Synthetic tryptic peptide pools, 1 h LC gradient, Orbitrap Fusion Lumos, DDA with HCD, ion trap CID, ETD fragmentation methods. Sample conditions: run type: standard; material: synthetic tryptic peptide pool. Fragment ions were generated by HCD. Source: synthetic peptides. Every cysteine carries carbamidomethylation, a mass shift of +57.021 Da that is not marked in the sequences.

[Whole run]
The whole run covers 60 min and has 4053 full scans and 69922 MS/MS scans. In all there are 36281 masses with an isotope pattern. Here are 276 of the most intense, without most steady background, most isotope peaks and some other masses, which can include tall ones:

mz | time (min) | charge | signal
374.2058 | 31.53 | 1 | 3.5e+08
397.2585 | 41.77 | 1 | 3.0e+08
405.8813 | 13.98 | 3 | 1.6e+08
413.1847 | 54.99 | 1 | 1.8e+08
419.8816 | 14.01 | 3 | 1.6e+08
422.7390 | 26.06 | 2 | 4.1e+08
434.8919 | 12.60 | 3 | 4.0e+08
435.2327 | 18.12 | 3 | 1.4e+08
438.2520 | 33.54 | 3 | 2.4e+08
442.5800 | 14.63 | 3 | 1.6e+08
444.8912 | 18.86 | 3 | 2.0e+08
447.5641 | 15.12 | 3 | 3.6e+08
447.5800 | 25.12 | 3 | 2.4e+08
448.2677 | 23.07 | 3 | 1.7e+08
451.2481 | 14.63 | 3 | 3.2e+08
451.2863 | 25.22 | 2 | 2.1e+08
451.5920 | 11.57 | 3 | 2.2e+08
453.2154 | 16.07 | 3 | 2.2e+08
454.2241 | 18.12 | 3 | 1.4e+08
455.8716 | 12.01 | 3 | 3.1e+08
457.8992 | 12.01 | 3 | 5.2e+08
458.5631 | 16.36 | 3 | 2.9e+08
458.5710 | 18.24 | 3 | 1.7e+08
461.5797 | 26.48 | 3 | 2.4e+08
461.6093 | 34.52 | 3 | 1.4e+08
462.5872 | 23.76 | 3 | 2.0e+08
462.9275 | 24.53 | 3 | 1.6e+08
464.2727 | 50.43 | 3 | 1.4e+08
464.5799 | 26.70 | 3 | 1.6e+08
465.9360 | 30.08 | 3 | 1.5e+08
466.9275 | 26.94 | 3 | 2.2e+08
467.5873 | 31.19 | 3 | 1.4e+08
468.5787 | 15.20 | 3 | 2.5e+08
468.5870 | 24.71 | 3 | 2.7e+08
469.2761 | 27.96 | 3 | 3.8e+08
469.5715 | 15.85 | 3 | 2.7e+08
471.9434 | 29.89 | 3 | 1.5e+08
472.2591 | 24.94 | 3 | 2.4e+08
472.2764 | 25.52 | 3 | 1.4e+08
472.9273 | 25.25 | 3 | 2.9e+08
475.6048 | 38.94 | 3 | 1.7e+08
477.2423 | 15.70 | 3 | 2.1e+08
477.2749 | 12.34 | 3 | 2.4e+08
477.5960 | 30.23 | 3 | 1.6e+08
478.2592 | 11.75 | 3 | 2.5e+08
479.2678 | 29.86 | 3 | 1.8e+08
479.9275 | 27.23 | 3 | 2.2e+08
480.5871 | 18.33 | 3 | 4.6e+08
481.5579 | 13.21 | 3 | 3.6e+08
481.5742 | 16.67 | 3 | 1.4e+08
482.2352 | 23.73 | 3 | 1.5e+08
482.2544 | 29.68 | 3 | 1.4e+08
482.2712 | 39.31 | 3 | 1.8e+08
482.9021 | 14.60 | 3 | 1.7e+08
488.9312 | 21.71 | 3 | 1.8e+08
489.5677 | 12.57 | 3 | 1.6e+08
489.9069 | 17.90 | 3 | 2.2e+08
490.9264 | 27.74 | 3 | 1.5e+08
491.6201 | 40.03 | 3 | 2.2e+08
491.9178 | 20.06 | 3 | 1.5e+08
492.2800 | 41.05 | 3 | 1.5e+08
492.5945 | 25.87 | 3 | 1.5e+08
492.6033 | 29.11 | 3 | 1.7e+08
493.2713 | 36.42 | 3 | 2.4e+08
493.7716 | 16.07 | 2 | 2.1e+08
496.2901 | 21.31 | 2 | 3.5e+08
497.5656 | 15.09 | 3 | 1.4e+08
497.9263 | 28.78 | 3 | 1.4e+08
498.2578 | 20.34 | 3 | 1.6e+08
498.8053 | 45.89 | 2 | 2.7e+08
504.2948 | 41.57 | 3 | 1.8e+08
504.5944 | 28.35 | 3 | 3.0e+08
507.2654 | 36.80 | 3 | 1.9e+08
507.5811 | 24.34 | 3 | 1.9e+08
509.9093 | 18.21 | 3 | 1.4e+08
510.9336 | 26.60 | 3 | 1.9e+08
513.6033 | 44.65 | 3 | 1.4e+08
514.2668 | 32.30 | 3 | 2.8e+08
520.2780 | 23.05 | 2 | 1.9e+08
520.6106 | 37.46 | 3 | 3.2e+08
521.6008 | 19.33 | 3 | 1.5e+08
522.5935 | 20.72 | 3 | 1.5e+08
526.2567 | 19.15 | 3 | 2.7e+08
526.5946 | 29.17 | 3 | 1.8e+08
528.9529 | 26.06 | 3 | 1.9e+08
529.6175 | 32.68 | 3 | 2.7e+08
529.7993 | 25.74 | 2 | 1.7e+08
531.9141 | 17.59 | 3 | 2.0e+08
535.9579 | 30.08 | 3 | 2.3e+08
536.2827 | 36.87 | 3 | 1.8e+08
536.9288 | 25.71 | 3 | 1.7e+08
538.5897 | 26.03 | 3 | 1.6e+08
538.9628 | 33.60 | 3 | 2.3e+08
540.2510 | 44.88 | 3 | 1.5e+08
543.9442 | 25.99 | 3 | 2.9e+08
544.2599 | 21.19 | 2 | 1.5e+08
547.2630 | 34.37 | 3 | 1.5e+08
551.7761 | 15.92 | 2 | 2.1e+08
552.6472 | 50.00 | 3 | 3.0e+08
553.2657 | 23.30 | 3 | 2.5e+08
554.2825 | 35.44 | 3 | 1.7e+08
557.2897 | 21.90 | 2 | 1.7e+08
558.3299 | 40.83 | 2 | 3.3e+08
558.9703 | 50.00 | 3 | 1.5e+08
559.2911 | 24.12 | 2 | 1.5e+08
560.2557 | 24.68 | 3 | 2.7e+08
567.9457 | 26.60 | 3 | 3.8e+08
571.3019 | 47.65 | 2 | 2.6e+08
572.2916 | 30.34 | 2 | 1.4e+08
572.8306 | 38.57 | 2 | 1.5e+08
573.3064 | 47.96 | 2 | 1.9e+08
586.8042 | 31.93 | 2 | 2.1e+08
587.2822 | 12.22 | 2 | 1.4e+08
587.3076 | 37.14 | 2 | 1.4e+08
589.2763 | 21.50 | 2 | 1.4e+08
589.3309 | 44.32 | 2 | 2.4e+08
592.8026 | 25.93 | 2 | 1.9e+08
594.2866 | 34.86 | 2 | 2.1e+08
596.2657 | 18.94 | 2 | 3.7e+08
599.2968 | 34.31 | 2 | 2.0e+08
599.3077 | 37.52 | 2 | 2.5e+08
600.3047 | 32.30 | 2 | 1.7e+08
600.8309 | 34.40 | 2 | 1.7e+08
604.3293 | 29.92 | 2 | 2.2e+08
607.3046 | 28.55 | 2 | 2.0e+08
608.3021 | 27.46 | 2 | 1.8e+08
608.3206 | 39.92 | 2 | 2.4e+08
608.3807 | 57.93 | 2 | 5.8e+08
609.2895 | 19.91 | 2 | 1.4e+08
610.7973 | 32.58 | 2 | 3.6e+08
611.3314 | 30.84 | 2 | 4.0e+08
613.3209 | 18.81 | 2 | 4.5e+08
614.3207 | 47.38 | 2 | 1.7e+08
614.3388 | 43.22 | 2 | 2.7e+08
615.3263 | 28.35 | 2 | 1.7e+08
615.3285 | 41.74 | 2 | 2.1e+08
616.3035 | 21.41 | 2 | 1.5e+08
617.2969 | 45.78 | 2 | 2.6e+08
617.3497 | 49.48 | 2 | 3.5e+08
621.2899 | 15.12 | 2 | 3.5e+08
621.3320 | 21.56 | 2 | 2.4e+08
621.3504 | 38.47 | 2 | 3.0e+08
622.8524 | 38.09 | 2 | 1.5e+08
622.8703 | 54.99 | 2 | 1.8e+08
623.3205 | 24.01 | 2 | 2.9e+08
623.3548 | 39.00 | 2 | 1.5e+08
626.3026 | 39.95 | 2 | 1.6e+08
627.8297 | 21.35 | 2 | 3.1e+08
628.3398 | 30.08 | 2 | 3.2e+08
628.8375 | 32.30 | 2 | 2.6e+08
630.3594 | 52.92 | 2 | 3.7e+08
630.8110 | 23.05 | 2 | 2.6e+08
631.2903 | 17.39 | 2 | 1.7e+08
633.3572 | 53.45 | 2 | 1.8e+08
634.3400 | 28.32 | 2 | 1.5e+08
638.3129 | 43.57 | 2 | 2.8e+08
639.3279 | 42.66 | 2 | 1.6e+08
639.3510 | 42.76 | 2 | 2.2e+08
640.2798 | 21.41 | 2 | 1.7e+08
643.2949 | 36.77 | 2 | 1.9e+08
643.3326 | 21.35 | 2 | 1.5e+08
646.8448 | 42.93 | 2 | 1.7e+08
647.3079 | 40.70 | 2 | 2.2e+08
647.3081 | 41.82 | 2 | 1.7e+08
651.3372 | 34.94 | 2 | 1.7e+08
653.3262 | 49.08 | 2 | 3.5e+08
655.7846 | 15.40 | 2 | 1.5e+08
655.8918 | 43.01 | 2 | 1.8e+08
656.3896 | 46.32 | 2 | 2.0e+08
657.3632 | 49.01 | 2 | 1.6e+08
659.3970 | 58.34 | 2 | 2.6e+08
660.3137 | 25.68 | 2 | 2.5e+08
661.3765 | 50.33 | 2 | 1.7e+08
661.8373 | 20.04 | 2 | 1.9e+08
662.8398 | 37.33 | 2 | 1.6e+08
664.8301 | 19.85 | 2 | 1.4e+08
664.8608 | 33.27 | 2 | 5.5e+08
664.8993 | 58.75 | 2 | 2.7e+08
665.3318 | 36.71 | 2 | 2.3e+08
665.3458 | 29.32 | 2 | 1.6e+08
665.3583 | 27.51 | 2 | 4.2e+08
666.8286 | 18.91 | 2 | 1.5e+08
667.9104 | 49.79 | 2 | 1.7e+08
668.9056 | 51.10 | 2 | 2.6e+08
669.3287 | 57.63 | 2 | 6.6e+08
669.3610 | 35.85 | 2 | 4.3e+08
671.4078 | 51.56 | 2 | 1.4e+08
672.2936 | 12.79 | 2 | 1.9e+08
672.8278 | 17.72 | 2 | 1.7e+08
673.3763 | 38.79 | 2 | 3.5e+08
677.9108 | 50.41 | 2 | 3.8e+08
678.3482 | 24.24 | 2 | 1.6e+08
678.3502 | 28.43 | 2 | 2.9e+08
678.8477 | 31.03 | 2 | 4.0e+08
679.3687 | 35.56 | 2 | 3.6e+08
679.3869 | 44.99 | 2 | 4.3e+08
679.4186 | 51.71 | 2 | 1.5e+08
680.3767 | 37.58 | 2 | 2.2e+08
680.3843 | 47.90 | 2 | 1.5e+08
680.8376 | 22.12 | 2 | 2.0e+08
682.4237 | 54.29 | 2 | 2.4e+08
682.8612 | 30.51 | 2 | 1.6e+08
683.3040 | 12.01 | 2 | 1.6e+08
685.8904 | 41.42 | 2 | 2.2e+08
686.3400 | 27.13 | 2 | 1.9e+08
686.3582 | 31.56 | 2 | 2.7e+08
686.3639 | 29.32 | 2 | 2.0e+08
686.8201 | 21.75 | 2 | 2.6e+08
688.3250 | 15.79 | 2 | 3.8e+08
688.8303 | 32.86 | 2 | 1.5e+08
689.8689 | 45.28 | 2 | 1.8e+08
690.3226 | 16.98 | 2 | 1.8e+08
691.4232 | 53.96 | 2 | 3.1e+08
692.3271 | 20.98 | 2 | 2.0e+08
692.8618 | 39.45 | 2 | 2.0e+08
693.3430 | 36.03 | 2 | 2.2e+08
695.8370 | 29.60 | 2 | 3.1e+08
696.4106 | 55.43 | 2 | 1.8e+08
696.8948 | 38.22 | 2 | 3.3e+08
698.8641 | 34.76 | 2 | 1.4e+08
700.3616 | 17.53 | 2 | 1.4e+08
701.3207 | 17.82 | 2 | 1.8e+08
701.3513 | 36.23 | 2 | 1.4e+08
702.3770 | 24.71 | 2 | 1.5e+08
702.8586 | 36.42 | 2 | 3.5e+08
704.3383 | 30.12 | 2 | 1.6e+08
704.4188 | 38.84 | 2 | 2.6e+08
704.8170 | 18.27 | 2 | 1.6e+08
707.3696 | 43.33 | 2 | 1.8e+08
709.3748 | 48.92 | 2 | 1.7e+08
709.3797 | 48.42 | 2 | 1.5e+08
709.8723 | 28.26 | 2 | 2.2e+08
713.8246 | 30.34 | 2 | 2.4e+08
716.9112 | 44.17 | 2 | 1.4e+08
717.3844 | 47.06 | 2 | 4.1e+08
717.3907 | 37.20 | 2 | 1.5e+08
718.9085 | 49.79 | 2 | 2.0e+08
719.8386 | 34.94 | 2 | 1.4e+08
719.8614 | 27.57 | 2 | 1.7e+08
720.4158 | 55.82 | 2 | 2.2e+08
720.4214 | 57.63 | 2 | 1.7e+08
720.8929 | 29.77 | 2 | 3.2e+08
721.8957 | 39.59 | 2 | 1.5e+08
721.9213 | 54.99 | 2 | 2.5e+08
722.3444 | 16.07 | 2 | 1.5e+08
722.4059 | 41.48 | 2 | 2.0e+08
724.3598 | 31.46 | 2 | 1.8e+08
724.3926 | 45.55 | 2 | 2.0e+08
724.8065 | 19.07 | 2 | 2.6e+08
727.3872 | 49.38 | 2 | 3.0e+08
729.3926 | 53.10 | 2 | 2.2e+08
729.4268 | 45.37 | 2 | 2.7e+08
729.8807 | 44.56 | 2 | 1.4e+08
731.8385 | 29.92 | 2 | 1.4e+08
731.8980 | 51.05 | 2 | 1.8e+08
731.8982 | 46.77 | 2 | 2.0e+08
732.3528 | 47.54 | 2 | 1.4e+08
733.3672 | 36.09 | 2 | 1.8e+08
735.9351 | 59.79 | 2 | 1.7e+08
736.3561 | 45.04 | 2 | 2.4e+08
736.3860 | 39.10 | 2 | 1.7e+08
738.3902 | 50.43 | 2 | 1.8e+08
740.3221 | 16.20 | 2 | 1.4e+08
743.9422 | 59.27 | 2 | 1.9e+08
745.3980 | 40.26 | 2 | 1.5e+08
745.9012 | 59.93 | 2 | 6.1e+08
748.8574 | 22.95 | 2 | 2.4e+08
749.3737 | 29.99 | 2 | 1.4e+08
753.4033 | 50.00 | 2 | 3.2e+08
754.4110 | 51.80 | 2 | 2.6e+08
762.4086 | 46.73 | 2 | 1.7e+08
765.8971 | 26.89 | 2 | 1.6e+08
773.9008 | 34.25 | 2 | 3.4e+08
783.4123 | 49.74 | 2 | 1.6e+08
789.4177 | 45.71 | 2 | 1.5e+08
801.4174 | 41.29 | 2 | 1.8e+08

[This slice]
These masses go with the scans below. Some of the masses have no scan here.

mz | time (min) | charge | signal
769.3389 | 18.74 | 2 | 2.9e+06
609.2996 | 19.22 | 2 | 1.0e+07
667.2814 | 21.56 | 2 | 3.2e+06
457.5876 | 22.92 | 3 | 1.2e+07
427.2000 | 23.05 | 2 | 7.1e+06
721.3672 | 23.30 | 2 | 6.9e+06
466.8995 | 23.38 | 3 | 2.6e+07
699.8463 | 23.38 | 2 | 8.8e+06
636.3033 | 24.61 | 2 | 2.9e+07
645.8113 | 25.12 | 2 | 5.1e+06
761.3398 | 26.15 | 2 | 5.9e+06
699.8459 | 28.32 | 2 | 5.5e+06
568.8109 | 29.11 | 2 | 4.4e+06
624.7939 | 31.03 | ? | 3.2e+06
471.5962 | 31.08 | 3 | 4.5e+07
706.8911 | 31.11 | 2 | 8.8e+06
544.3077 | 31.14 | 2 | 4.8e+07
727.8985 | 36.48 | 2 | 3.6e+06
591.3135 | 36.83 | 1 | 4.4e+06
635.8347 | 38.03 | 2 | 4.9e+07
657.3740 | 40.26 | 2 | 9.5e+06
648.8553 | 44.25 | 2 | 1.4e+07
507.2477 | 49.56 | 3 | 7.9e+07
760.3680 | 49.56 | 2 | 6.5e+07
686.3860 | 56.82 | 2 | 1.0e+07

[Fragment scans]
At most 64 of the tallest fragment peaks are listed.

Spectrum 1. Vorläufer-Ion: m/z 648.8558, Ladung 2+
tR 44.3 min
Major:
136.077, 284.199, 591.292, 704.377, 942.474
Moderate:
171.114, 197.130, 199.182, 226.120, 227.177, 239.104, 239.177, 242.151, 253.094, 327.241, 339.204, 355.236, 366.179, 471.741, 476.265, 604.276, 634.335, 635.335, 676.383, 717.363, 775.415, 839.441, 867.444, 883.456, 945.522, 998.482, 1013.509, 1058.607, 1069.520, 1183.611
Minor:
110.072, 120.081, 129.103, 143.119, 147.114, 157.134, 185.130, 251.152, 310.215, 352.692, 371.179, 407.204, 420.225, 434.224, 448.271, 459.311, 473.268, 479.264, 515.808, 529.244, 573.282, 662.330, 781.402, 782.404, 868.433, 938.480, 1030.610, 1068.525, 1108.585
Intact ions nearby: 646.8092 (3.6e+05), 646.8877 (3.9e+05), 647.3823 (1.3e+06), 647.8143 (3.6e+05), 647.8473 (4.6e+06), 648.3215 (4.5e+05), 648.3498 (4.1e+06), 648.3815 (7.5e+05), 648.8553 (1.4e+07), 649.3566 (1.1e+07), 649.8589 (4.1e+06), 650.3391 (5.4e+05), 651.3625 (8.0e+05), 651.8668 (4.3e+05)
What each peak is: {"239.104": "y2", "604.276": "y5", "717.363": "y6", "942.474": "y8", "471.741": "y8 2+", "1013.509": "y9", "1183.611": "y11", "171.114": "b2", "284.199": "b3", "355.236": "b4", "945.522": "b9", "473.268": "b9 2+", "1058.607": "b10", "1108.585": "y10-H2O", "143.119": "a2", "327.241": "a4", "1030.610": "a10", "157.134": "internal-LA-CO", "185.130": "internal-LA", "226.120": "internal-PQ", "242.151": "internal-QI", "251.152": "internal-IH", "253.094": "internal-HD", "339.204": "internal-PQI", "366.179": "internal-IHD", "476.265": "internal-PQIH", "479.264": "internal-IHDL", "529.244": "internal-HDLY", "591.292": "internal-PQIHD", "704.377": "internal-PQIHDL", "110.072": "imm(H)", "136.077": "imm(Y)"}
Call: LGLAPQIHDLYG (near certain)

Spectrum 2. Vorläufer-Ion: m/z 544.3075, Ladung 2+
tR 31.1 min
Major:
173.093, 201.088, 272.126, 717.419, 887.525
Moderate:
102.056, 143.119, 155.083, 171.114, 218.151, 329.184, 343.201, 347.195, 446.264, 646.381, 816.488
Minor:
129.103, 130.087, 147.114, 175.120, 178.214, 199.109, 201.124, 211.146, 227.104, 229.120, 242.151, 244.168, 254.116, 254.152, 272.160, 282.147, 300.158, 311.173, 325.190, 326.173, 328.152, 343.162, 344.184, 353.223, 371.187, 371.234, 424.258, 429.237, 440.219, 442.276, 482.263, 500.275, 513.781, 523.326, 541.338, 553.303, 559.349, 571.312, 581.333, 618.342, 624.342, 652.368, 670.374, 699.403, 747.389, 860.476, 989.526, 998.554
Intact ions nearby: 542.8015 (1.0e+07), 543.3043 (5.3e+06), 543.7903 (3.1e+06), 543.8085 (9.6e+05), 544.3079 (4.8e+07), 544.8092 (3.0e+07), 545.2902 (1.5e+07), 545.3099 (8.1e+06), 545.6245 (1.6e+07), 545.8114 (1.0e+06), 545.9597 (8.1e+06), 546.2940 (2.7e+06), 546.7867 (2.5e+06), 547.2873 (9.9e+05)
What each peak is: {"147.114": "y1", "218.151": "y2", "347.195": "y3", "446.264": "y4", "559.349": "y5", "646.381": "y6", "717.419": "y7", "816.488": "y8", "887.525": "y9", "201.088": "b2", "272.126": "b3", "129.103": "y1-H2O", "130.087": "y1-NH3", "201.124": "y2-NH3", "329.184": "y3-H2O", "429.237": "y4-NH3", "541.338": "y5-H2O", "699.403": "y7-H2O", "998.554": "y10-H2O", "500.275": "y10-NH3 2+", "254.116": "b3-H2O", "624.342": "b7-H2O", "173.093": "a2", "143.119": "internal-AV-CO", "171.114": "internal-AV", "229.120": "internal-VE", "242.151": "internal-AVA", "254.152": "internal-ASI-H2O", "272.160": "internal-ASI", "282.147": "internal-EAV-H2O", "300.158": "internal-EAV", "371.234": "internal-VASI", "102.056": "imm(E)"}
Call: AEAVASIVEAK (near certain)

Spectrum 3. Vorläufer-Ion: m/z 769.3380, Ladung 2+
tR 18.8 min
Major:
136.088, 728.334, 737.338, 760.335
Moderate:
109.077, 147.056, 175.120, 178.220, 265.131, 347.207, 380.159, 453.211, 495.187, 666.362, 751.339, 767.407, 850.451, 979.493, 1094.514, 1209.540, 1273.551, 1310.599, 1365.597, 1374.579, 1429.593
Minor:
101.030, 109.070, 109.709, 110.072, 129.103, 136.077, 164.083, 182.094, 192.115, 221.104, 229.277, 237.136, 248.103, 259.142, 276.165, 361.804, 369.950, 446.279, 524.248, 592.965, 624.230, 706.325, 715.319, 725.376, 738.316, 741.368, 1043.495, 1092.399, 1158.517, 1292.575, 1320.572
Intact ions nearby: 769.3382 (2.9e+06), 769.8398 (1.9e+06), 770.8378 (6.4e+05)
What each peak is: {"175.120": "y1", "276.165": "y2", "347.207": "y3", "446.279": "y4", "666.362": "y6", "767.407": "y7", "1043.495": "y9", "1158.517": "y10", "1273.551": "y11", "1374.579": "y12", "164.083": "b1", "265.131": "b2", "380.159": "b3", "495.187": "b4", "624.230": "b5", "1092.399": "b9", "259.142": "y2-NH3", "850.451": "y8-CH4SO", "979.493": "y9-CH4SO", "1094.514": "y10-CH4SO", "1209.540": "y11-CH4SO", "1310.599": "y12-CH4SO", "136.088": "a1", "237.136": "a2", "737.338": "p-CH4SO 2+", "760.335": "p-H2O 2+", "110.072": "imm(H)", "136.077": "imm(Y)"}
Call: [Delta:H(2)C(2)]-HTDDEM[Oxidation]TGYVATR (likely)

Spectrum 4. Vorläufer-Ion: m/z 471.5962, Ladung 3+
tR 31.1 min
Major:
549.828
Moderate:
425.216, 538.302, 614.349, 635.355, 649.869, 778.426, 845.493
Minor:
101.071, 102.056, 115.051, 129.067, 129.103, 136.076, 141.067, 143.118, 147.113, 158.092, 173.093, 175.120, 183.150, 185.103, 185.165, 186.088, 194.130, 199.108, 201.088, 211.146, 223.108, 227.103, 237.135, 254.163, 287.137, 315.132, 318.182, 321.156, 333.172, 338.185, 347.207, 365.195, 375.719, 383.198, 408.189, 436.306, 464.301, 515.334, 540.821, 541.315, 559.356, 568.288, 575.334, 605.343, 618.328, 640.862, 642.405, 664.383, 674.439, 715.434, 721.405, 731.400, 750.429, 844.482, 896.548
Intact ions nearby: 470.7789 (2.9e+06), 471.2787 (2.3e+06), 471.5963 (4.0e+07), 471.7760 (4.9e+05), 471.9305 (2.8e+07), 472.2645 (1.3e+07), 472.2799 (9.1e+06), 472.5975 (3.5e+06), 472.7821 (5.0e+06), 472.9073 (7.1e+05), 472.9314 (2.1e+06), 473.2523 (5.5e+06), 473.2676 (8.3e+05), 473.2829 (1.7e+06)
What each peak is: {"175.120": "y1", "338.185": "y2", "425.216": "y3", "538.302": "y4", "635.355": "y5", "318.182": "y5 2+", "845.493": "y7", "549.828": "y9 2+", "614.349": "y10 2+", "649.869": "y11 2+", "115.051": "b2", "186.088": "b3", "315.132": "b4", "568.288": "b6", "333.172": "b7 2+", "778.426": "b8", "321.156": "y2-NH3", "408.189": "y3-NH3", "618.328": "y5-NH3", "540.821": "y9-H2O 2+", "541.315": "y9-NH3 2+", "605.343": "y10-H2O 2+", "640.862": "y11-H2O 2+", "158.092": "a3", "287.137": "a4", "750.429": "a8", "101.071": "internal-GA-CO", "129.067": "internal-GA", "173.093": "internal-AE-CO", "183.150": "internal-PL-CO", "199.108": "internal-EP-CO", "201.088": "internal-AE", "211.146": "internal-PL", "227.103": "internal-EP", "254.163": "internal-PR", "464.301": "internal-PRPL", "674.439": "internal-PRPLPL", "102.056": "imm(E)", "136.076": "imm(Y)"}
Call: GGAEPRPLPLSYR (near certain)

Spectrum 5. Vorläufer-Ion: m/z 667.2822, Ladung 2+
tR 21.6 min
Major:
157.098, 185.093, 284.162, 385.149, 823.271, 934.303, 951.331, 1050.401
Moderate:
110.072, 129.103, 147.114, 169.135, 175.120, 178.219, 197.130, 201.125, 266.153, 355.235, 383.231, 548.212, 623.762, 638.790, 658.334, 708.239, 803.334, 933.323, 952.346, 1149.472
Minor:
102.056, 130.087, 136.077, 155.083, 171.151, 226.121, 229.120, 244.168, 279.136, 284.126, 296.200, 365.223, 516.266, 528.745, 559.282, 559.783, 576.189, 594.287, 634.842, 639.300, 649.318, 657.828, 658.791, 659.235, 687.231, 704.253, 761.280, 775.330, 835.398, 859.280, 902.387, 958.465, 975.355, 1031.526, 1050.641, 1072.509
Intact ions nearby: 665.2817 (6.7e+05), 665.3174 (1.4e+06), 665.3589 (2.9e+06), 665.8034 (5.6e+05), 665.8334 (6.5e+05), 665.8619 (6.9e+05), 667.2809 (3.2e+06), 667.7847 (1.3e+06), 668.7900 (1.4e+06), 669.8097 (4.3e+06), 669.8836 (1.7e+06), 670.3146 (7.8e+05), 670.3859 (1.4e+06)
What each peak is: {"385.149": "y4", "548.212": "y5", "708.239": "y6", "823.271": "y7", "951.331": "y8", "1050.401": "y9", "1149.472": "y10", "623.762": "y11 2+", "185.093": "b2", "284.162": "b3", "383.231": "b4", "933.323": "y8-H2O", "934.303": "y8-NH3", "266.153": "b3-H2O", "365.223": "b4-H2O", "157.098": "a2", "355.235": "a4", "169.135": "internal-PV-CO", "197.130": "internal-PV", "296.200": "internal-PVV", "576.189": "internal-DCYH", "110.072": "imm(H)", "136.077": "imm(Y)", "952.346": "y8 M+1"}
Call: SPVVQDCYHGDG (near certain)

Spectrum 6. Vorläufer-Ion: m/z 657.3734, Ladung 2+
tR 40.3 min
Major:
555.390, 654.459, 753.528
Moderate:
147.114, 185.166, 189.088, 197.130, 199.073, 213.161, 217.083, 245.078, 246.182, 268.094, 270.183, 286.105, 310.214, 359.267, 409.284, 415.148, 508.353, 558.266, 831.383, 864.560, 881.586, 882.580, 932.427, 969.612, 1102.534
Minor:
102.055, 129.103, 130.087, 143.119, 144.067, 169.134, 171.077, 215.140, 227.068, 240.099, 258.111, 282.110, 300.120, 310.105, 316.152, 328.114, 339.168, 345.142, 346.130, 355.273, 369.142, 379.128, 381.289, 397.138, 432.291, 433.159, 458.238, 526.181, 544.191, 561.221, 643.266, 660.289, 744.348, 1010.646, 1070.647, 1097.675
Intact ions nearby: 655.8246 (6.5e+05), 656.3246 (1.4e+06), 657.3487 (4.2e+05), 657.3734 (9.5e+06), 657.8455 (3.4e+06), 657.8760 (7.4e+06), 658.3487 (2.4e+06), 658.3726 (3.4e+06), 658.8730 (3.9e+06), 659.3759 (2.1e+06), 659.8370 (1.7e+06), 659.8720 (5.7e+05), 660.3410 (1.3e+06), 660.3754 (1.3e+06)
What each peak is: {"147.114": "y1", "246.182": "y2", "359.267": "y3", "555.390": "y5", "654.459": "y6", "753.528": "y7", "881.586": "y8", "217.083": "b2", "433.159": "b4", "561.221": "b5", "660.289": "b6", "129.103": "y1-H2O", "130.087": "y1-NH3", "864.560": "y8-NH3", "199.073": "b2-H2O", "286.105": "b3-H2O", "415.148": "b4-H2O", "544.191": "b5-NH3", "643.266": "b6-NH3", "189.088": "a2", "169.134": "internal-VP-CO", "185.166": "internal-VL-CO", "197.130": "internal-VP", "213.161": "internal-VL", "240.099": "internal-EQ-H2O", "258.111": "internal-EQ", "310.214": "internal-PVL", "345.142": "internal-SEQ", "409.284": "internal-VPVL", "102.055": "imm(E)"}
Call: DTSEQVVPVLVK (near certain)

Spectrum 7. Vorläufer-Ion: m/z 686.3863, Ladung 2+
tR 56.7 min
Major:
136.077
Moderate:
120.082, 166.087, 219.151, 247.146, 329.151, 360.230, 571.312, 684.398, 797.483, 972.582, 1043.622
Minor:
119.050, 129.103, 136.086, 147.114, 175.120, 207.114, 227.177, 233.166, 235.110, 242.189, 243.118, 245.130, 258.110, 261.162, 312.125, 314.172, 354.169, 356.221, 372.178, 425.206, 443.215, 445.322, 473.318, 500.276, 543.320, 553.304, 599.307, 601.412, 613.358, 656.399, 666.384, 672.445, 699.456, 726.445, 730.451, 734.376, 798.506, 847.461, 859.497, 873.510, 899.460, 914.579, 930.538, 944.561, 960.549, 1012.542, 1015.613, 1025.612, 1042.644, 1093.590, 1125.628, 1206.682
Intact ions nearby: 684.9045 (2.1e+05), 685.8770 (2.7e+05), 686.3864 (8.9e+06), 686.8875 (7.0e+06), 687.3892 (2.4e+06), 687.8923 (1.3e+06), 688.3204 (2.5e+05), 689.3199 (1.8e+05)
What each peak is: {"166.087": "y1", "329.151": "y2", "899.460": "y7", "1012.542": "y8", "1125.628": "y9", "247.146": "b2", "360.230": "b3", "473.318": "b4", "601.412": "b5", "730.451": "b6", "859.497": "b7", "972.582": "b8", "1043.622": "b9", "1206.682": "b10", "1025.612": "b9-H2O", "219.151": "a2", "445.322": "a4", "1015.613": "a9", "207.114": "internal-AY-CO", "227.177": "internal-LL", "233.166": "internal-FL-CO", "235.110": "internal-AY", "242.189": "internal-LK", "261.162": "internal-FL", "314.172": "internal-ELA", "354.169": "internal-EEL-H2O", "372.178": "internal-EEL", "443.215": "internal-EELA", "500.276": "internal-LKEE", "120.082": "imm(F)", "136.077": "imm(Y)"}
Call: VFLLKEELAYF (near certain)

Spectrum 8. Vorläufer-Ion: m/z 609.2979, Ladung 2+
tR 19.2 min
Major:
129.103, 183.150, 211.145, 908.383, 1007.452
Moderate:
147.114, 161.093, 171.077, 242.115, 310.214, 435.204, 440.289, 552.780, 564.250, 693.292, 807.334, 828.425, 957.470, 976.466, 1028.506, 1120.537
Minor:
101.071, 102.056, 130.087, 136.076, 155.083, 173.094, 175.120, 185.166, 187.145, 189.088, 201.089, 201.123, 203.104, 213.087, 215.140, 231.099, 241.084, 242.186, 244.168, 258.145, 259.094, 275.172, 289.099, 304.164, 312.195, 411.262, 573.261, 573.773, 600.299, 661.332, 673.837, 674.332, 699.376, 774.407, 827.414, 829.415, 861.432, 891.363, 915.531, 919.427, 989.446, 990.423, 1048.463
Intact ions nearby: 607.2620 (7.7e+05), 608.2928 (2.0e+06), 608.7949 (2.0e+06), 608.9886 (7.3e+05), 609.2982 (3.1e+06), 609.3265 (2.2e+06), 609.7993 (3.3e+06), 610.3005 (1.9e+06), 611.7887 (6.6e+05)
What each peak is: {"147.114": "y1", "275.172": "y2", "435.204": "y3", "564.250": "y4", "693.292": "y5", "807.334": "y6", "908.383": "y7", "1007.452": "y8", "1120.537": "y9", "211.145": "b2", "310.214": "b3", "411.262": "b4", "129.103": "y1-H2O", "130.087": "y1-NH3", "258.145": "y2-NH3", "891.363": "y7-NH3", "989.446": "y8-H2O", "990.423": "y8-NH3", "183.150": "a2", "600.299": "p-H2O 2+", "201.123": "internal-VT", "231.099": "internal-EE-CO", "241.084": "internal-EE-H2O", "259.094": "internal-EE", "289.099": "internal-CQ", "101.071": "imm(Q)", "102.056": "imm(E)"}
Call: PLVTNEECQK (near certain)

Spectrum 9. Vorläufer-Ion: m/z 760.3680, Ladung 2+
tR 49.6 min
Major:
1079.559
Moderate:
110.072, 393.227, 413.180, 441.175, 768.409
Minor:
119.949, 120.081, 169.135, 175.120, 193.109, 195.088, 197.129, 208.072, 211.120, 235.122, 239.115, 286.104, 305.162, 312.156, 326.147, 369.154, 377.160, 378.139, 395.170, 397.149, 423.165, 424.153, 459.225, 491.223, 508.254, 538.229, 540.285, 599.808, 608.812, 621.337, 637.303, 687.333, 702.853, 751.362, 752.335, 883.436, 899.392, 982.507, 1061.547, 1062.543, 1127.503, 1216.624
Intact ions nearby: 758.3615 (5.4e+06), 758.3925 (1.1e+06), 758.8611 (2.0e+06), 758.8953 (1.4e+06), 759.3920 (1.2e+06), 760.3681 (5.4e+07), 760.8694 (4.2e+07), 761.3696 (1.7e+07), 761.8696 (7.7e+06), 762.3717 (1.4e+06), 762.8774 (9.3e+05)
What each peak is: {"175.120": "y1", "393.227": "y3", "508.254": "y4", "621.337": "y5", "768.409": "y6", "883.436": "y7", "982.507": "y8", "1079.559": "y9", "540.285": "y9 2+", "1216.624": "y10", "608.812": "y10 2+", "702.853": "y12 2+", "441.175": "b4", "538.229": "b5", "637.303": "b6", "899.392": "b8", "1127.503": "b10", "305.162": "y2-NH3", "491.223": "y4-NH3", "1061.547": "y9-H2O", "599.808": "y10-H2O 2+", "286.104": "b3-H2O", "423.165": "b4-H2O", "413.180": "a4", "751.362": "p-H2O 2+", "169.135": "internal-PV-CO", "197.129": "internal-PV", "211.120": "internal-TH-CO", "235.122": "internal-HP", "239.115": "internal-TH", "312.156": "internal-PVD", "326.147": "internal-STH", "459.225": "internal-PVDF", "687.333": "internal-PVDFLD", "110.072": "imm(H)", "120.081": "imm(F)", "1062.543": "y9-H2O M+1"}
Call: DSTHPVDFLDAFR (near certain)

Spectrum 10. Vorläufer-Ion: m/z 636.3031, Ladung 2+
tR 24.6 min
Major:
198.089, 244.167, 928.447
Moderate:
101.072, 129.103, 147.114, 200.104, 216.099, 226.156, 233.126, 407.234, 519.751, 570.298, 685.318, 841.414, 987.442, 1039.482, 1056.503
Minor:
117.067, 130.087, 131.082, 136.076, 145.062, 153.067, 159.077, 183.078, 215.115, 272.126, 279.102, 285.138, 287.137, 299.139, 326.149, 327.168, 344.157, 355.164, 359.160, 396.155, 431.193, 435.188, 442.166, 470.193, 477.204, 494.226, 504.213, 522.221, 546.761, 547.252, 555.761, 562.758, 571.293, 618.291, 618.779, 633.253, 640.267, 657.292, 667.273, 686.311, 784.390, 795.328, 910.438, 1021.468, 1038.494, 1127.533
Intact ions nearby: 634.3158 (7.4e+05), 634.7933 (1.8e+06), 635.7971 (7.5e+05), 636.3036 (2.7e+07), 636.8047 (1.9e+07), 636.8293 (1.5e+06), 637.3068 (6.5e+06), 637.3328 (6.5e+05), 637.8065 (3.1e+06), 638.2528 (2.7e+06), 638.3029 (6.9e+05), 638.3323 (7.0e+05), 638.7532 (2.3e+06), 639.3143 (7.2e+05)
What each peak is: {"147.114": "y1", "244.167": "y2", "407.234": "y3", "570.298": "y4", "685.318": "y5", "784.390": "y6", "841.414": "y7", "928.447": "y8", "1056.503": "y9", "1127.533": "y10", "145.062": "b2", "216.099": "b3", "344.157": "b4", "431.193": "b5", "129.103": "y1-H2O", "130.087": "y1-NH3", "226.156": "y2-H2O", "910.438": "y8-H2O", "1038.494": "y9-H2O", "1039.482": "y9-NH3", "519.751": "y9-H2O 2+", "555.761": "y10-NH3 2+", "198.089": "b3-H2O", "326.149": "b4-H2O", "470.193": "b6-H2O", "117.067": "a2", "131.082": "internal-SA-CO", "159.077": "internal-SA", "200.104": "internal-AQ", "272.126": "internal-GVD", "279.102": "internal-DY", "287.137": "internal-SAQ", "359.160": "internal-SGVD", "435.188": "internal-GVDY", "442.166": "internal-DYY", "101.072": "imm(Q)", "136.076": "imm(Y)", "571.293": "y4 M+1", "686.311": "y5 M+1"}
Call: GSAQSGVDYYPK (near certain)

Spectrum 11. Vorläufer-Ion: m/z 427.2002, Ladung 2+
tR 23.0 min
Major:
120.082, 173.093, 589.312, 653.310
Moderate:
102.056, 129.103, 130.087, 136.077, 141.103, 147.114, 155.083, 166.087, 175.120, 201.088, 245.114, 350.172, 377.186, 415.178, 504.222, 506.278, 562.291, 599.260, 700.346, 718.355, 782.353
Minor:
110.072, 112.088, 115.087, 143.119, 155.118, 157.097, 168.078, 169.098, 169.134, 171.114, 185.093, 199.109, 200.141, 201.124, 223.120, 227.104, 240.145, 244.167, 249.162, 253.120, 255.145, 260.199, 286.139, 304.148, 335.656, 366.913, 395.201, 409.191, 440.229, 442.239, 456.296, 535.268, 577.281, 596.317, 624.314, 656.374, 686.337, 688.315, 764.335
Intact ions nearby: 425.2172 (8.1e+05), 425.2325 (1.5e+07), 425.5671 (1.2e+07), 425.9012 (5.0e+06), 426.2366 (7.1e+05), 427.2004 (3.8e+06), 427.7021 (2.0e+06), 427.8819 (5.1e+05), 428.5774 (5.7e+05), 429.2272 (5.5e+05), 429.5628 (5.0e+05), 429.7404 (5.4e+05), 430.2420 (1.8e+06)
What each peak is: {"166.087": "y1", "253.120": "y2", "350.172": "y3", "506.278": "y4", "653.310": "y5", "782.353": "y6", "201.088": "b2", "504.222": "b4", "688.315": "b6", "589.312": "y5-CH4SO", "718.355": "y6-CH4SO", "764.335": "y6-H2O", "440.229": "b4-CH4SO", "624.314": "b6-CH4SO", "335.656": "b6-H2O 2+", "173.093": "a2", "395.201": "p-CH4SO 2+", "102.056": "imm(E)", "112.088": "imm(R-NH3)", "120.082": "imm(F)"}
Call: AEM[Oxidation]RPSF (near certain)

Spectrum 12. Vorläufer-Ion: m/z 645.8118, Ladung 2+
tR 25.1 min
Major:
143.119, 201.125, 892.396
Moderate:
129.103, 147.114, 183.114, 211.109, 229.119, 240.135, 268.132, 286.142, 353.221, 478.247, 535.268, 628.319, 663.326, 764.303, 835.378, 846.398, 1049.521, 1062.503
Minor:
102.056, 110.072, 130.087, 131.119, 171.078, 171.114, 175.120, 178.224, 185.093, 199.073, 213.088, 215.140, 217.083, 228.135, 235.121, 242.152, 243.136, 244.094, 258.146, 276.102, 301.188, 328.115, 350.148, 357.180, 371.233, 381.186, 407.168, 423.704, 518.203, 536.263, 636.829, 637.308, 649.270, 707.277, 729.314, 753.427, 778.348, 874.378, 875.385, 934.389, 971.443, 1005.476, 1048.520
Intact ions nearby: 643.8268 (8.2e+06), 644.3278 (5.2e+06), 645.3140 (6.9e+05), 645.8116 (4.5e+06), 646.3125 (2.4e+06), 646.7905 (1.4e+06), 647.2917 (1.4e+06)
What each peak is: {"147.114": "y1", "381.186": "y3", "478.247": "y4", "535.268": "y5", "663.326": "y6", "778.348": "y7", "835.378": "y8", "892.396": "y9", "1005.476": "y10", "1062.503": "y11", "229.119": "b2", "286.142": "b3", "129.103": "y1-H2O", "130.087": "y1-NH3", "874.378": "y9-H2O", "875.385": "y9-NH3", "211.109": "b2-H2O", "268.132": "b3-H2O", "102.056": "a1", "201.125": "a2", "258.146": "a3", "637.308": "p-NH3 2+", "143.119": "internal-GI-CO", "171.114": "internal-GI", "228.135": "internal-GIG", "235.121": "internal-PH", "244.094": "internal-DQ", "110.072": "imm(H)", "536.263": "y5 M+1"}
Call: EVGIGGDQGPHD[Dehydrated]K (very likely)

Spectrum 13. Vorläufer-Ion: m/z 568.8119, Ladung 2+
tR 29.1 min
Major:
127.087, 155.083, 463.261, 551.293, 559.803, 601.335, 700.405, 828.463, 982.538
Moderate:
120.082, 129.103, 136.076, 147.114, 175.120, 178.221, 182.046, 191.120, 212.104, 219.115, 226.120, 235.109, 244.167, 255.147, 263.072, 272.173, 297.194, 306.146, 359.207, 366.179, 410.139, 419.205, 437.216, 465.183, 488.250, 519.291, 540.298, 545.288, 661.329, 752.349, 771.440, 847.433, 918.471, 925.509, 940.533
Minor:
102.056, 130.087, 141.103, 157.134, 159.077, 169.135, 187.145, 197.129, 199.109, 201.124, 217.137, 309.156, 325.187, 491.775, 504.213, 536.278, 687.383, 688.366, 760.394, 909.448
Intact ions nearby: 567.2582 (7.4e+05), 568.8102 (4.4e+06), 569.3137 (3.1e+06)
What each peak is: {"175.120": "y1", "272.173": "y2", "359.207": "y3", "488.250": "y4", "601.335": "y5", "700.405": "y6", "771.440": "y7", "828.463": "y8", "925.509": "y9", "463.261": "y9 2+", "982.538": "y10", "491.775": "y10 2+", "540.298": "y11 2+", "155.083": "b2", "212.104": "b3", "309.156": "b4", "366.179": "b5", "437.216": "b6", "255.147": "y2-NH3", "419.205": "b6-H2O", "847.433": "b10-H2O", "127.087": "a2", "559.803": "p-H2O 2+", "226.120": "internal-PGA", "325.187": "internal-PGAV", "102.056": "imm(E)"}
Call: GPGPGAVLESPR (near certain)

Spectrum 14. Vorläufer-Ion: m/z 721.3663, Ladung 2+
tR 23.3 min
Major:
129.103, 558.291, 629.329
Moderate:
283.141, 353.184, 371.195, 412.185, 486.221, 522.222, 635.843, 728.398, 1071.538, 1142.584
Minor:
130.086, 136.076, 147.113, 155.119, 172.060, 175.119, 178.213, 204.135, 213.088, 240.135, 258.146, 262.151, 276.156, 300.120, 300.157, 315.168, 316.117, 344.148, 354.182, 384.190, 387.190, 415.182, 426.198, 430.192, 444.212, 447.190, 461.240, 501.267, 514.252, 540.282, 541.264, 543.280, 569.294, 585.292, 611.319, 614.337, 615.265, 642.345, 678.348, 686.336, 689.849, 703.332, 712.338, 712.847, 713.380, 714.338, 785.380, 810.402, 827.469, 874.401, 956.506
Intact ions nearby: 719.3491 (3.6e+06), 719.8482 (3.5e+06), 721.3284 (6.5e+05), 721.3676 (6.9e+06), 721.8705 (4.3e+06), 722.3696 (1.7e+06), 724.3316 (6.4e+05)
What each peak is: {"147.113": "y1", "276.156": "y2", "461.240": "y4", "558.291": "y5", "629.329": "y6", "315.168": "y6 2+", "728.398": "y7", "827.469": "y8", "956.506": "y9", "1071.538": "y10", "1142.584": "y11", "635.843": "y12 2+", "172.060": "b1", "300.157": "b2", "371.195": "b3", "486.221": "b4", "615.265": "b5", "714.338": "b6", "129.103": "y1-H2O", "130.086": "y1-NH3", "258.146": "y2-H2O", "387.190": "y3-NH3", "444.212": "y4-NH3", "540.282": "y5-H2O", "541.264": "y5-NH3", "611.319": "y6-H2O", "353.184": "b3-H2O", "686.336": "a6", "712.847": "p-NH3 2+", "283.141": "internal-PGQ", "316.117": "internal-ADE", "344.148": "internal-DEV", "354.182": "internal-APGQ", "412.185": "internal-PGQE", "415.182": "internal-ADEV"}
Call: [Acetyl]-EKADEVVAPGQEK (very likely)

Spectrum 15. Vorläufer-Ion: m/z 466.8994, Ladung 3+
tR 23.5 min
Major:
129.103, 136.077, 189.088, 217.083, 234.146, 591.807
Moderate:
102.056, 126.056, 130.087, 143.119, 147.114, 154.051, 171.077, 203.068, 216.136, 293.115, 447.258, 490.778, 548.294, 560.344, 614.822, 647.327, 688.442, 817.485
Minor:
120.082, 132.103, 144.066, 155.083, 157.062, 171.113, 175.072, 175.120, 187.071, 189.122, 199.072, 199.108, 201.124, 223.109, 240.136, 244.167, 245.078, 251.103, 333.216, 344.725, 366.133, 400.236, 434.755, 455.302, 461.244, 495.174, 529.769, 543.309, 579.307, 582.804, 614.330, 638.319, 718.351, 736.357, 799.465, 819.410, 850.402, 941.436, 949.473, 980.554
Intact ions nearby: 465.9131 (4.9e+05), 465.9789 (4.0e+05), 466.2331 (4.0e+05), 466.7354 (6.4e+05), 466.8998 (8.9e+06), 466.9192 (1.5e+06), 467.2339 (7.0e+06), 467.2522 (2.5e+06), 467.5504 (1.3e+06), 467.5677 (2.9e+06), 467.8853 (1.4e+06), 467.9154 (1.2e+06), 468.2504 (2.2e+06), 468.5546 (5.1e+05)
What each peak is: {"147.114": "y1", "234.146": "y2", "333.216": "y3", "447.258": "y4", "560.344": "y5", "688.442": "y6", "344.725": "y6 2+", "817.485": "y7", "980.554": "y8", "490.778": "y8 2+", "548.294": "y9 2+", "591.807": "y10 2+", "217.083": "b2", "129.103": "y1-H2O", "130.087": "y1-NH3", "216.136": "y2-H2O", "799.465": "y7-H2O", "400.236": "y7-H2O 2+", "582.804": "y10-H2O 2+", "647.327": "y11-H2O 2+", "199.072": "b2-H2O", "189.088": "a2", "175.072": "internal-SD-CO", "203.068": "internal-SD", "293.115": "internal-YE", "366.133": "internal-SDY", "455.302": "internal-KLNV", "495.174": "internal-ESDY", "102.056": "imm(E)", "136.077": "imm(Y)"}
Call: SESDYEKLNVSK (near certain)

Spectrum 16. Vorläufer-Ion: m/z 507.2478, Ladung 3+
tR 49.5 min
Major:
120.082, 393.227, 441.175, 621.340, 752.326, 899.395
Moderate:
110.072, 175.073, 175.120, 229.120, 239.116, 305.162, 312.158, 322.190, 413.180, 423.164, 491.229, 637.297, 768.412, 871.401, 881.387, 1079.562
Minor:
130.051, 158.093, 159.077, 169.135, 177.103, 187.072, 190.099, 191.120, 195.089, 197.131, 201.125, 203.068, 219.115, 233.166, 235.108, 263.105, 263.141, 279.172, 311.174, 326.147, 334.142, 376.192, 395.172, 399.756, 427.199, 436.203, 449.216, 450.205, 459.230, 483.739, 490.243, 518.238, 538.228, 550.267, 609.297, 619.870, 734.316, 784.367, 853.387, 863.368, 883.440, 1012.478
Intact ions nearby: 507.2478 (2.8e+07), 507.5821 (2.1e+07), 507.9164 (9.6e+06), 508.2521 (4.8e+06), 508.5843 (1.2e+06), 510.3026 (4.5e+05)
The same neutral mass as scan 9, in a different charge state and at about the same time. Shared peaks include scan 9's b6, b8, y1, y3, y5, y6, y7 and y9.
What each peak is: {"175.120": "y1", "322.190": "y2", "393.227": "y3", "621.340": "y5", "311.174": "y5 2+", "768.412": "y6", "883.440": "y7", "1079.562": "y9", "203.068": "b2", "441.175": "b4", "538.228": "b5", "637.297": "b6", "752.326": "b7", "899.395": "b8", "450.205": "b8 2+", "1012.478": "b9", "158.093": "y1-NH3", "305.162": "y2-NH3", "490.243": "y4-H2O", "491.229": "y4-NH3", "423.164": "b4-H2O", "734.316": "b7-H2O", "881.387": "b8-H2O", "175.073": "a2", "413.180": "a4", "609.297": "a6", "871.401": "a8", "159.077": "internal-DA-CO", "169.135": "internal-PV-CO", "187.072": "internal-DA", "191.120": "internal-AF-CO", "197.131": "internal-PV", "201.125": "internal-LD-CO", "219.115": "internal-AF", "229.120": "internal-LD", "235.108": "internal-DF-CO", "239.116": "internal-TH", "263.105": "internal-DF", "312.158": "internal-PVD", "326.147": "internal-STH", "334.142": "internal-DAF", "376.192": "internal-DFL", "449.216": "internal-HPVD", "459.230": "internal-PVDF", "110.072": "imm(H)", "120.082": "imm(F)"}
Call: DSTHPVDFLDAFR (near certain)

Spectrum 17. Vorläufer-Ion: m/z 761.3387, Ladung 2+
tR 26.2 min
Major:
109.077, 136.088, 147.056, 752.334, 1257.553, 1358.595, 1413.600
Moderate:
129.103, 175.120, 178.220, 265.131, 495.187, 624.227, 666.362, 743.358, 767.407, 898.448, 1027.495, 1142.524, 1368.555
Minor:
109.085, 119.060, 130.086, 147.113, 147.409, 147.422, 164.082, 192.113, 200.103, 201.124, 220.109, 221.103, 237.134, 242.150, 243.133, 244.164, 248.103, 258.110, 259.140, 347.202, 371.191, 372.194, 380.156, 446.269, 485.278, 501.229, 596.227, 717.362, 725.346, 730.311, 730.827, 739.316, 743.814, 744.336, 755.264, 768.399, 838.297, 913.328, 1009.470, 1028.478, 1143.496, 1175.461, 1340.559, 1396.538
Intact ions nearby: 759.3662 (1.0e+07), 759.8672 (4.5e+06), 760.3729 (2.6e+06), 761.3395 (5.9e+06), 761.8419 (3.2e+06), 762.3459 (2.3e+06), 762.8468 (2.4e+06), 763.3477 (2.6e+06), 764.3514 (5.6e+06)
What each peak is: {"175.120": "y1", "347.202": "y3", "446.269": "y4", "666.362": "y6", "767.407": "y7", "898.448": "y8", "1027.495": "y9", "1142.524": "y10", "1257.553": "y11", "1358.595": "y12", "164.082": "b1", "265.131": "b2", "380.156": "b3", "495.187": "b4", "624.227": "b5", "755.264": "b6", "913.328": "b8", "1175.461": "b10", "259.140": "y2-NH3", "1009.470": "y9-H2O", "1340.559": "y12-H2O", "838.297": "b7-H2O", "136.088": "a1", "237.134": "a2", "596.227": "a5", "752.334": "p-H2O 2+", "768.399": "y7 M+1"}
Call: [Delta:H(2)C(2)]-HTDDEMTGYVATR (likely)

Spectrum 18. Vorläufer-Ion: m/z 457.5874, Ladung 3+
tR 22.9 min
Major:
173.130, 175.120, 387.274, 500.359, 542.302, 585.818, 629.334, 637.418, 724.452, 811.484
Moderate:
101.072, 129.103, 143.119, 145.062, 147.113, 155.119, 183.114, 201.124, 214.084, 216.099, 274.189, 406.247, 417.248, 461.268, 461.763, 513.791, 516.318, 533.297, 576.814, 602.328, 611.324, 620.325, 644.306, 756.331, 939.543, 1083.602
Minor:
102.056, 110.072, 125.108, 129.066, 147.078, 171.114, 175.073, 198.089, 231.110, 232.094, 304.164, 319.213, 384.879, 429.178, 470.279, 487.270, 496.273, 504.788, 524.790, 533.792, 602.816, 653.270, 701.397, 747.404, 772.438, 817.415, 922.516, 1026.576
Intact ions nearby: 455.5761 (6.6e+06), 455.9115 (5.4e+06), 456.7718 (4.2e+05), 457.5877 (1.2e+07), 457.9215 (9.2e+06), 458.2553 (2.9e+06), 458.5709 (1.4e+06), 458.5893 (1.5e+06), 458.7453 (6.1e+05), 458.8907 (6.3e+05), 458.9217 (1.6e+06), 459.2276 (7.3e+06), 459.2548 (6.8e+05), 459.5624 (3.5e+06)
What each peak is: {"175.120": "y1", "274.189": "y2", "387.274": "y3", "500.359": "y4", "637.418": "y5", "319.213": "y5 2+", "724.452": "y6", "811.484": "y7", "406.247": "y7 2+", "939.543": "y8", "470.279": "y8 2+", "1026.576": "y9", "513.791": "y9 2+", "1083.602": "y10", "542.302": "y10 2+", "585.818": "y11 2+", "629.334": "y12 2+", "201.124": "b2", "922.516": "y8-NH3", "461.268": "y8-H2O 2+", "461.763": "y8-NH3 2+", "504.788": "y9-H2O 2+", "533.297": "y10-H2O 2+", "533.792": "y10-NH3 2+", "576.814": "y11-H2O 2+", "620.325": "y12-H2O 2+", "183.114": "b2-H2O", "173.130": "a2", "145.062": "internal-SG", "147.078": "internal-SS-CO", "175.073": "internal-SS", "198.089": "internal-SQ-H2O", "214.084": "internal-SSG-H2O", "216.099": "internal-SQ", "232.094": "internal-SSG", "101.072": "imm(Q)", "110.072": "imm(H)"}
Call: LSSGSQSSHILVR (near certain)

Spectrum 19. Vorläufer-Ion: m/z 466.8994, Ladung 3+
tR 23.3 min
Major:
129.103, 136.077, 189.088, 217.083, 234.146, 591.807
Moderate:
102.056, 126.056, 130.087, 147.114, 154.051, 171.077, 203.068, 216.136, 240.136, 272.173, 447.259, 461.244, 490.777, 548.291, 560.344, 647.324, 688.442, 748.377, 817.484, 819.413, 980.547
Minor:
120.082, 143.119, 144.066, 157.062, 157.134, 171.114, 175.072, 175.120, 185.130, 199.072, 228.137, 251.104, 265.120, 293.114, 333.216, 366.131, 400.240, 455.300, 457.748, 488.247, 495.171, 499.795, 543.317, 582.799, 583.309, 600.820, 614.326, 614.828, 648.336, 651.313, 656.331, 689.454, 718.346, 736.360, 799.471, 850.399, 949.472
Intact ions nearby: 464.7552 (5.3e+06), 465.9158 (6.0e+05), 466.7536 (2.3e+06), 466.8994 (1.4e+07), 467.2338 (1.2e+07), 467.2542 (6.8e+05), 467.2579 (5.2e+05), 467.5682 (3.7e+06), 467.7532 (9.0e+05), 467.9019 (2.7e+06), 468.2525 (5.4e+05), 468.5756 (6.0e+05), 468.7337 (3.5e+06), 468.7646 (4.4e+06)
The same precursor as scan 15 and at about the same time. The peaks in common include that scan's y4, y5, y6, y7, y8, y8 2+, y9 2+ and y10 2+.
What each peak is: {"147.114": "y1", "234.146": "y2", "333.216": "y3", "447.259": "y4", "560.344": "y5", "688.442": "y6", "817.484": "y7", "980.547": "y8", "490.777": "y8 2+", "548.291": "y9 2+", "591.807": "y10 2+", "656.331": "y11 2+", "217.083": "b2", "129.103": "y1-H2O", "130.087": "y1-NH3", "216.136": "y2-H2O", "543.317": "y5-NH3", "799.471": "y7-H2O", "400.240": "y7-H2O 2+", "582.799": "y10-H2O 2+", "647.324": "y11-H2O 2+", "199.072": "b2-H2O", "189.088": "a2", "175.072": "internal-SD-CO", "203.068": "internal-SD", "228.137": "internal-LN", "265.120": "internal-YE-CO", "293.114": "internal-YE", "366.131": "internal-SDY", "455.300": "internal-KLNV", "495.171": "internal-ESDY", "102.056": "imm(E)", "136.077": "imm(Y)", "583.309": "y10-H2O 2+ M+1", "689.454": "y6 M+1"}
Call: SESDYEKLNVSK (near certain)

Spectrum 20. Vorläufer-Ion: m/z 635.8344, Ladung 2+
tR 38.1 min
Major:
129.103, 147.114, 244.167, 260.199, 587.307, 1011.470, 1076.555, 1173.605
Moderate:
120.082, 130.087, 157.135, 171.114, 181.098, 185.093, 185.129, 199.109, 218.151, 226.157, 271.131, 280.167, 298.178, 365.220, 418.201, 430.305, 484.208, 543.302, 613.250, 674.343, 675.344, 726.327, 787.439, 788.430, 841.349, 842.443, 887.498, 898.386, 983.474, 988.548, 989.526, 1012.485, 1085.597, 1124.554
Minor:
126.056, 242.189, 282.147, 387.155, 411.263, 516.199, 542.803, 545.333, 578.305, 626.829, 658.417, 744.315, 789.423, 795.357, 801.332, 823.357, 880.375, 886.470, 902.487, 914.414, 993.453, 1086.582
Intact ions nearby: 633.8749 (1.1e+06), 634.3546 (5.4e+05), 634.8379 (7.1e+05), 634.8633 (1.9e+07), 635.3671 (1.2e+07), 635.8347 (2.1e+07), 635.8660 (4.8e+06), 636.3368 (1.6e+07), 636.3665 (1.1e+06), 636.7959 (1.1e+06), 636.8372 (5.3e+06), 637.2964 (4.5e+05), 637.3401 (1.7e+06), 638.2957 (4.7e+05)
What each peak is: {"147.114": "y1", "260.199": "y2", "430.305": "y4", "545.333": "y5", "658.417": "y6", "902.487": "y8", "989.526": "y9", "1076.555": "y10", "1173.605": "y11", "587.307": "y11 2+", "282.147": "b3", "484.208": "b5", "613.250": "b6", "898.386": "b9", "1011.470": "b10", "1124.554": "b11", "129.103": "y1-H2O", "130.087": "y1-NH3", "242.189": "y2-H2O", "578.305": "y11-H2O 2+", "823.357": "b8-H2O", "880.375": "b9-H2O", "993.453": "b10-H2O", "983.474": "a10", "626.829": "p-H2O 2+", "171.114": "internal-GI", "185.093": "internal-PS", "387.155": "internal-PSSD", "516.199": "internal-PSSDE", "1012.485": "b10 M+1"}
Call: PPSSDELDGIIK (near certain)

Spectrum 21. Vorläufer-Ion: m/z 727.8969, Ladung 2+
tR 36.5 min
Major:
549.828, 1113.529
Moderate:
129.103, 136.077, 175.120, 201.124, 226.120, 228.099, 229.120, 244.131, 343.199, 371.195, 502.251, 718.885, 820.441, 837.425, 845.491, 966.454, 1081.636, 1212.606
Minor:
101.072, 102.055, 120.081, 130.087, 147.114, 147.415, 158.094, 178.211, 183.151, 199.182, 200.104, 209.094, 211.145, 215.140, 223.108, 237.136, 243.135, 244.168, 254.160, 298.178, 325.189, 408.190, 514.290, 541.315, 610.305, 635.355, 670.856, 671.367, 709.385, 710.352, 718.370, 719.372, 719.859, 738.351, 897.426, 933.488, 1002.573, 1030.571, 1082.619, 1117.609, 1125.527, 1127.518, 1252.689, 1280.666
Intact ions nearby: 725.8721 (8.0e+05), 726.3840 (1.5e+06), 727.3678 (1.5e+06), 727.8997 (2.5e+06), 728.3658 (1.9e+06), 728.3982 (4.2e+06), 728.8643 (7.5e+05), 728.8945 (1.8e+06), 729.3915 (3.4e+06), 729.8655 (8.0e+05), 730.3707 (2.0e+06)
Compared with scan 4, this peptide measures about 42.01 Da heavier. Recurring here: that scan's y1, y5, y7 and y9 2+. Shifted by that mass: scan 4's b3 to 228.099, b6 to 610.305, b8 to 820.441.
What each peak is: {"175.120": "y1", "635.355": "y5", "845.491": "y7", "549.828": "y9 2+", "228.099": "b3", "610.305": "b6", "820.441": "b8", "1030.571": "b10", "1117.609": "b11", "1280.666": "b12", "158.094": "y1-NH3", "408.190": "y3-NH3", "541.315": "y9-NH3 2+", "200.104": "a3", "1002.573": "a10", "1252.689": "a12", "718.885": "p-H2O 2+", "183.151": "internal-PL-CO", "201.124": "internal-LS", "211.145": "internal-PL", "254.160": "internal-PR", "298.178": "internal-PLS", "102.055": "imm(E)", "136.077": "imm(Y)"}
Call: [Acetyl]-GGAEPRPLPLSYR (toss-up)

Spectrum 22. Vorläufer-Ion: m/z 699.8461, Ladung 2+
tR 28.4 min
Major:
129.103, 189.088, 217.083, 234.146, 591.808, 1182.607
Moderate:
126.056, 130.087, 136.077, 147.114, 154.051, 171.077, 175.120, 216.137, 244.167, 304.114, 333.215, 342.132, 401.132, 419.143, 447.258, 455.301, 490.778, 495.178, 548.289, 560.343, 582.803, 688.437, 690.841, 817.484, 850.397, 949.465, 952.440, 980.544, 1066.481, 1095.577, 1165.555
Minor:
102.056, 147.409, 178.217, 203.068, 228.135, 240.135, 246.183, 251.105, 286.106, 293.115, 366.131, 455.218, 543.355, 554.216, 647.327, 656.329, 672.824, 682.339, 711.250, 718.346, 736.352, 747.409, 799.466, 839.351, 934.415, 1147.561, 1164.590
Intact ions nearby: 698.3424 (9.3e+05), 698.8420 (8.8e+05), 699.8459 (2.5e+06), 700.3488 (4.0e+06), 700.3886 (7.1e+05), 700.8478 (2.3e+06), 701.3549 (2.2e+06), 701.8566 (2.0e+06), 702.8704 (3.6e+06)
Same neutral mass as scan 15, at another charge, but 5 min later. Recurring here: that scan's y4, y5, y6, y7, y8, y8 2+, y9 2+ and y10 2+.
What each peak is: {"147.114": "y1", "234.146": "y2", "333.215": "y3", "447.258": "y4", "560.343": "y5", "688.437": "y6", "817.484": "y7", "980.544": "y8", "490.778": "y8 2+", "1095.577": "y9", "548.289": "y9 2+", "1182.607": "y10", "591.808": "y10 2+", "656.329": "y11 2+", "217.083": "b2", "304.114": "b3", "419.143": "b4", "711.250": "b6", "839.351": "b7", "952.440": "b8", "1066.481": "b9", "1165.555": "b10", "129.103": "y1-H2O", "130.087": "y1-NH3", "216.137": "y2-H2O", "799.466": "y7-H2O", "1164.590": "y10-H2O", "582.803": "y10-H2O 2+", "647.327": "y11-H2O 2+", "286.106": "b3-H2O", "401.132": "b4-H2O", "934.415": "b8-H2O", "189.088": "a2", "690.841": "p-H2O 2+", "203.068": "internal-SD", "228.135": "internal-LN", "293.115": "internal-YE", "366.131": "internal-SDY", "455.301": "internal-KLNV", "495.178": "internal-ESDY", "102.056": "imm(E)", "136.077": "imm(Y)"}
Call: SESDYEKLNVSK (near certain)

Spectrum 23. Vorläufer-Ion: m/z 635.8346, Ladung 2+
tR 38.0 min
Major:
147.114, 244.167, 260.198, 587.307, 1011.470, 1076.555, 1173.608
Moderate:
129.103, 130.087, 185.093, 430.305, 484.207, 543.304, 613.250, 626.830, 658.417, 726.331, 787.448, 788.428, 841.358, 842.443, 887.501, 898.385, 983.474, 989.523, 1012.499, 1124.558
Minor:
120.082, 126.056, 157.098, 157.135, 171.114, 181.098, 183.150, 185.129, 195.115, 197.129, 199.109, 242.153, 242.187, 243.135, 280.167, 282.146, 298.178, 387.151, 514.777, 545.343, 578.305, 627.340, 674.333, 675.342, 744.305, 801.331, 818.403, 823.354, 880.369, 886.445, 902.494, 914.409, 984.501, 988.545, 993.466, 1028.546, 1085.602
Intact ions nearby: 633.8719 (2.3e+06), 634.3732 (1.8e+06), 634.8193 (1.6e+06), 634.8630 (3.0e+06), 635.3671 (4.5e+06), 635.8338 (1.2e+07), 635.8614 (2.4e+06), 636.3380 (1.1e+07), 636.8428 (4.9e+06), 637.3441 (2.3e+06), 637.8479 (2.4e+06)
The same precursor as scan 20 and at about the same time. Recurring here: that scan's y2, y4, y6, y8, y9, y10, y11 and y11 2+.
What each peak is: {"147.114": "y1", "260.198": "y2", "430.305": "y4", "658.417": "y6", "902.494": "y8", "989.523": "y9", "1076.555": "y10", "1173.608": "y11", "587.307": "y11 2+", "195.115": "b2", "282.146": "b3", "484.207": "b5", "613.250": "b6", "726.331": "b7", "841.358": "b8", "898.385": "b9", "1011.470": "b10", "1124.558": "b11", "129.103": "y1-H2O", "130.087": "y1-NH3", "242.187": "y2-H2O", "578.305": "y11-H2O 2+", "823.354": "b8-H2O", "880.369": "b9-H2O", "993.466": "b10-H2O", "983.474": "a10", "626.830": "p-H2O 2+", "157.098": "internal-PS-CO", "171.114": "internal-GI", "185.093": "internal-PS", "243.135": "internal-EL", "387.151": "internal-PSSD", "627.340": "p-H2O 2+ M+1"}
Call: PPSSDELDGIIK (near certain)

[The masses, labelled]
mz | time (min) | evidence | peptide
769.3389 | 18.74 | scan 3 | [Delta:H(2)C(2)]-HTDDEM[Oxidation]TGYVATR (uncertain)
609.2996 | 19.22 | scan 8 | PLVTNEECQK
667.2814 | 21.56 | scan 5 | SPVVQDCYHGDG
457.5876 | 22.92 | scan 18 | LSSGSQSSHILVR
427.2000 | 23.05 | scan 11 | AEM[Oxidation]RPSF
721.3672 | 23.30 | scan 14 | [Acetyl]-EKADEVVAPGQEK
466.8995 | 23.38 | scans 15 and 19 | SESDYEKLNVSK
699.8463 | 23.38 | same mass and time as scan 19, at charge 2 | SESDYEKLNVSK
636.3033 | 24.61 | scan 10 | GSAQSGVDYYPK
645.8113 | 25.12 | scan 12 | EVGIGGDQGPHD[Dehydrated]K
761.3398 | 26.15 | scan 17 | [Delta:H(2)C(2)]-HTDDEMTGYVATR (uncertain)
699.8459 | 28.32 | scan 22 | SESDYEKLNVSK
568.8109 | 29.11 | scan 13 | GPGPGAVLESPR
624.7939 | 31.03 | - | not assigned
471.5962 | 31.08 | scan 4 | GGAEPRPLPLSYR
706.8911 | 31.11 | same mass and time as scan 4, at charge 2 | GGAEPRPLPLSYR
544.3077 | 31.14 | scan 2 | AEAVASIVEAK
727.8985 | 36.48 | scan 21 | [Acetyl]-GGAEPRPLPLSYR (uncertain)
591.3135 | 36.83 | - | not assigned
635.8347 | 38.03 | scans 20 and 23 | PPSSDELDGIIK
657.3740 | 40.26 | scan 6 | DTSEQVVPVLVK
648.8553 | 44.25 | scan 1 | LGLAPQIHDLYG
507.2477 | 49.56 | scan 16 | DSTHPVDFLDAFR
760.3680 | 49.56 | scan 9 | DSTHPVDFLDAFR
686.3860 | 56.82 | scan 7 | VFLLKEELAYF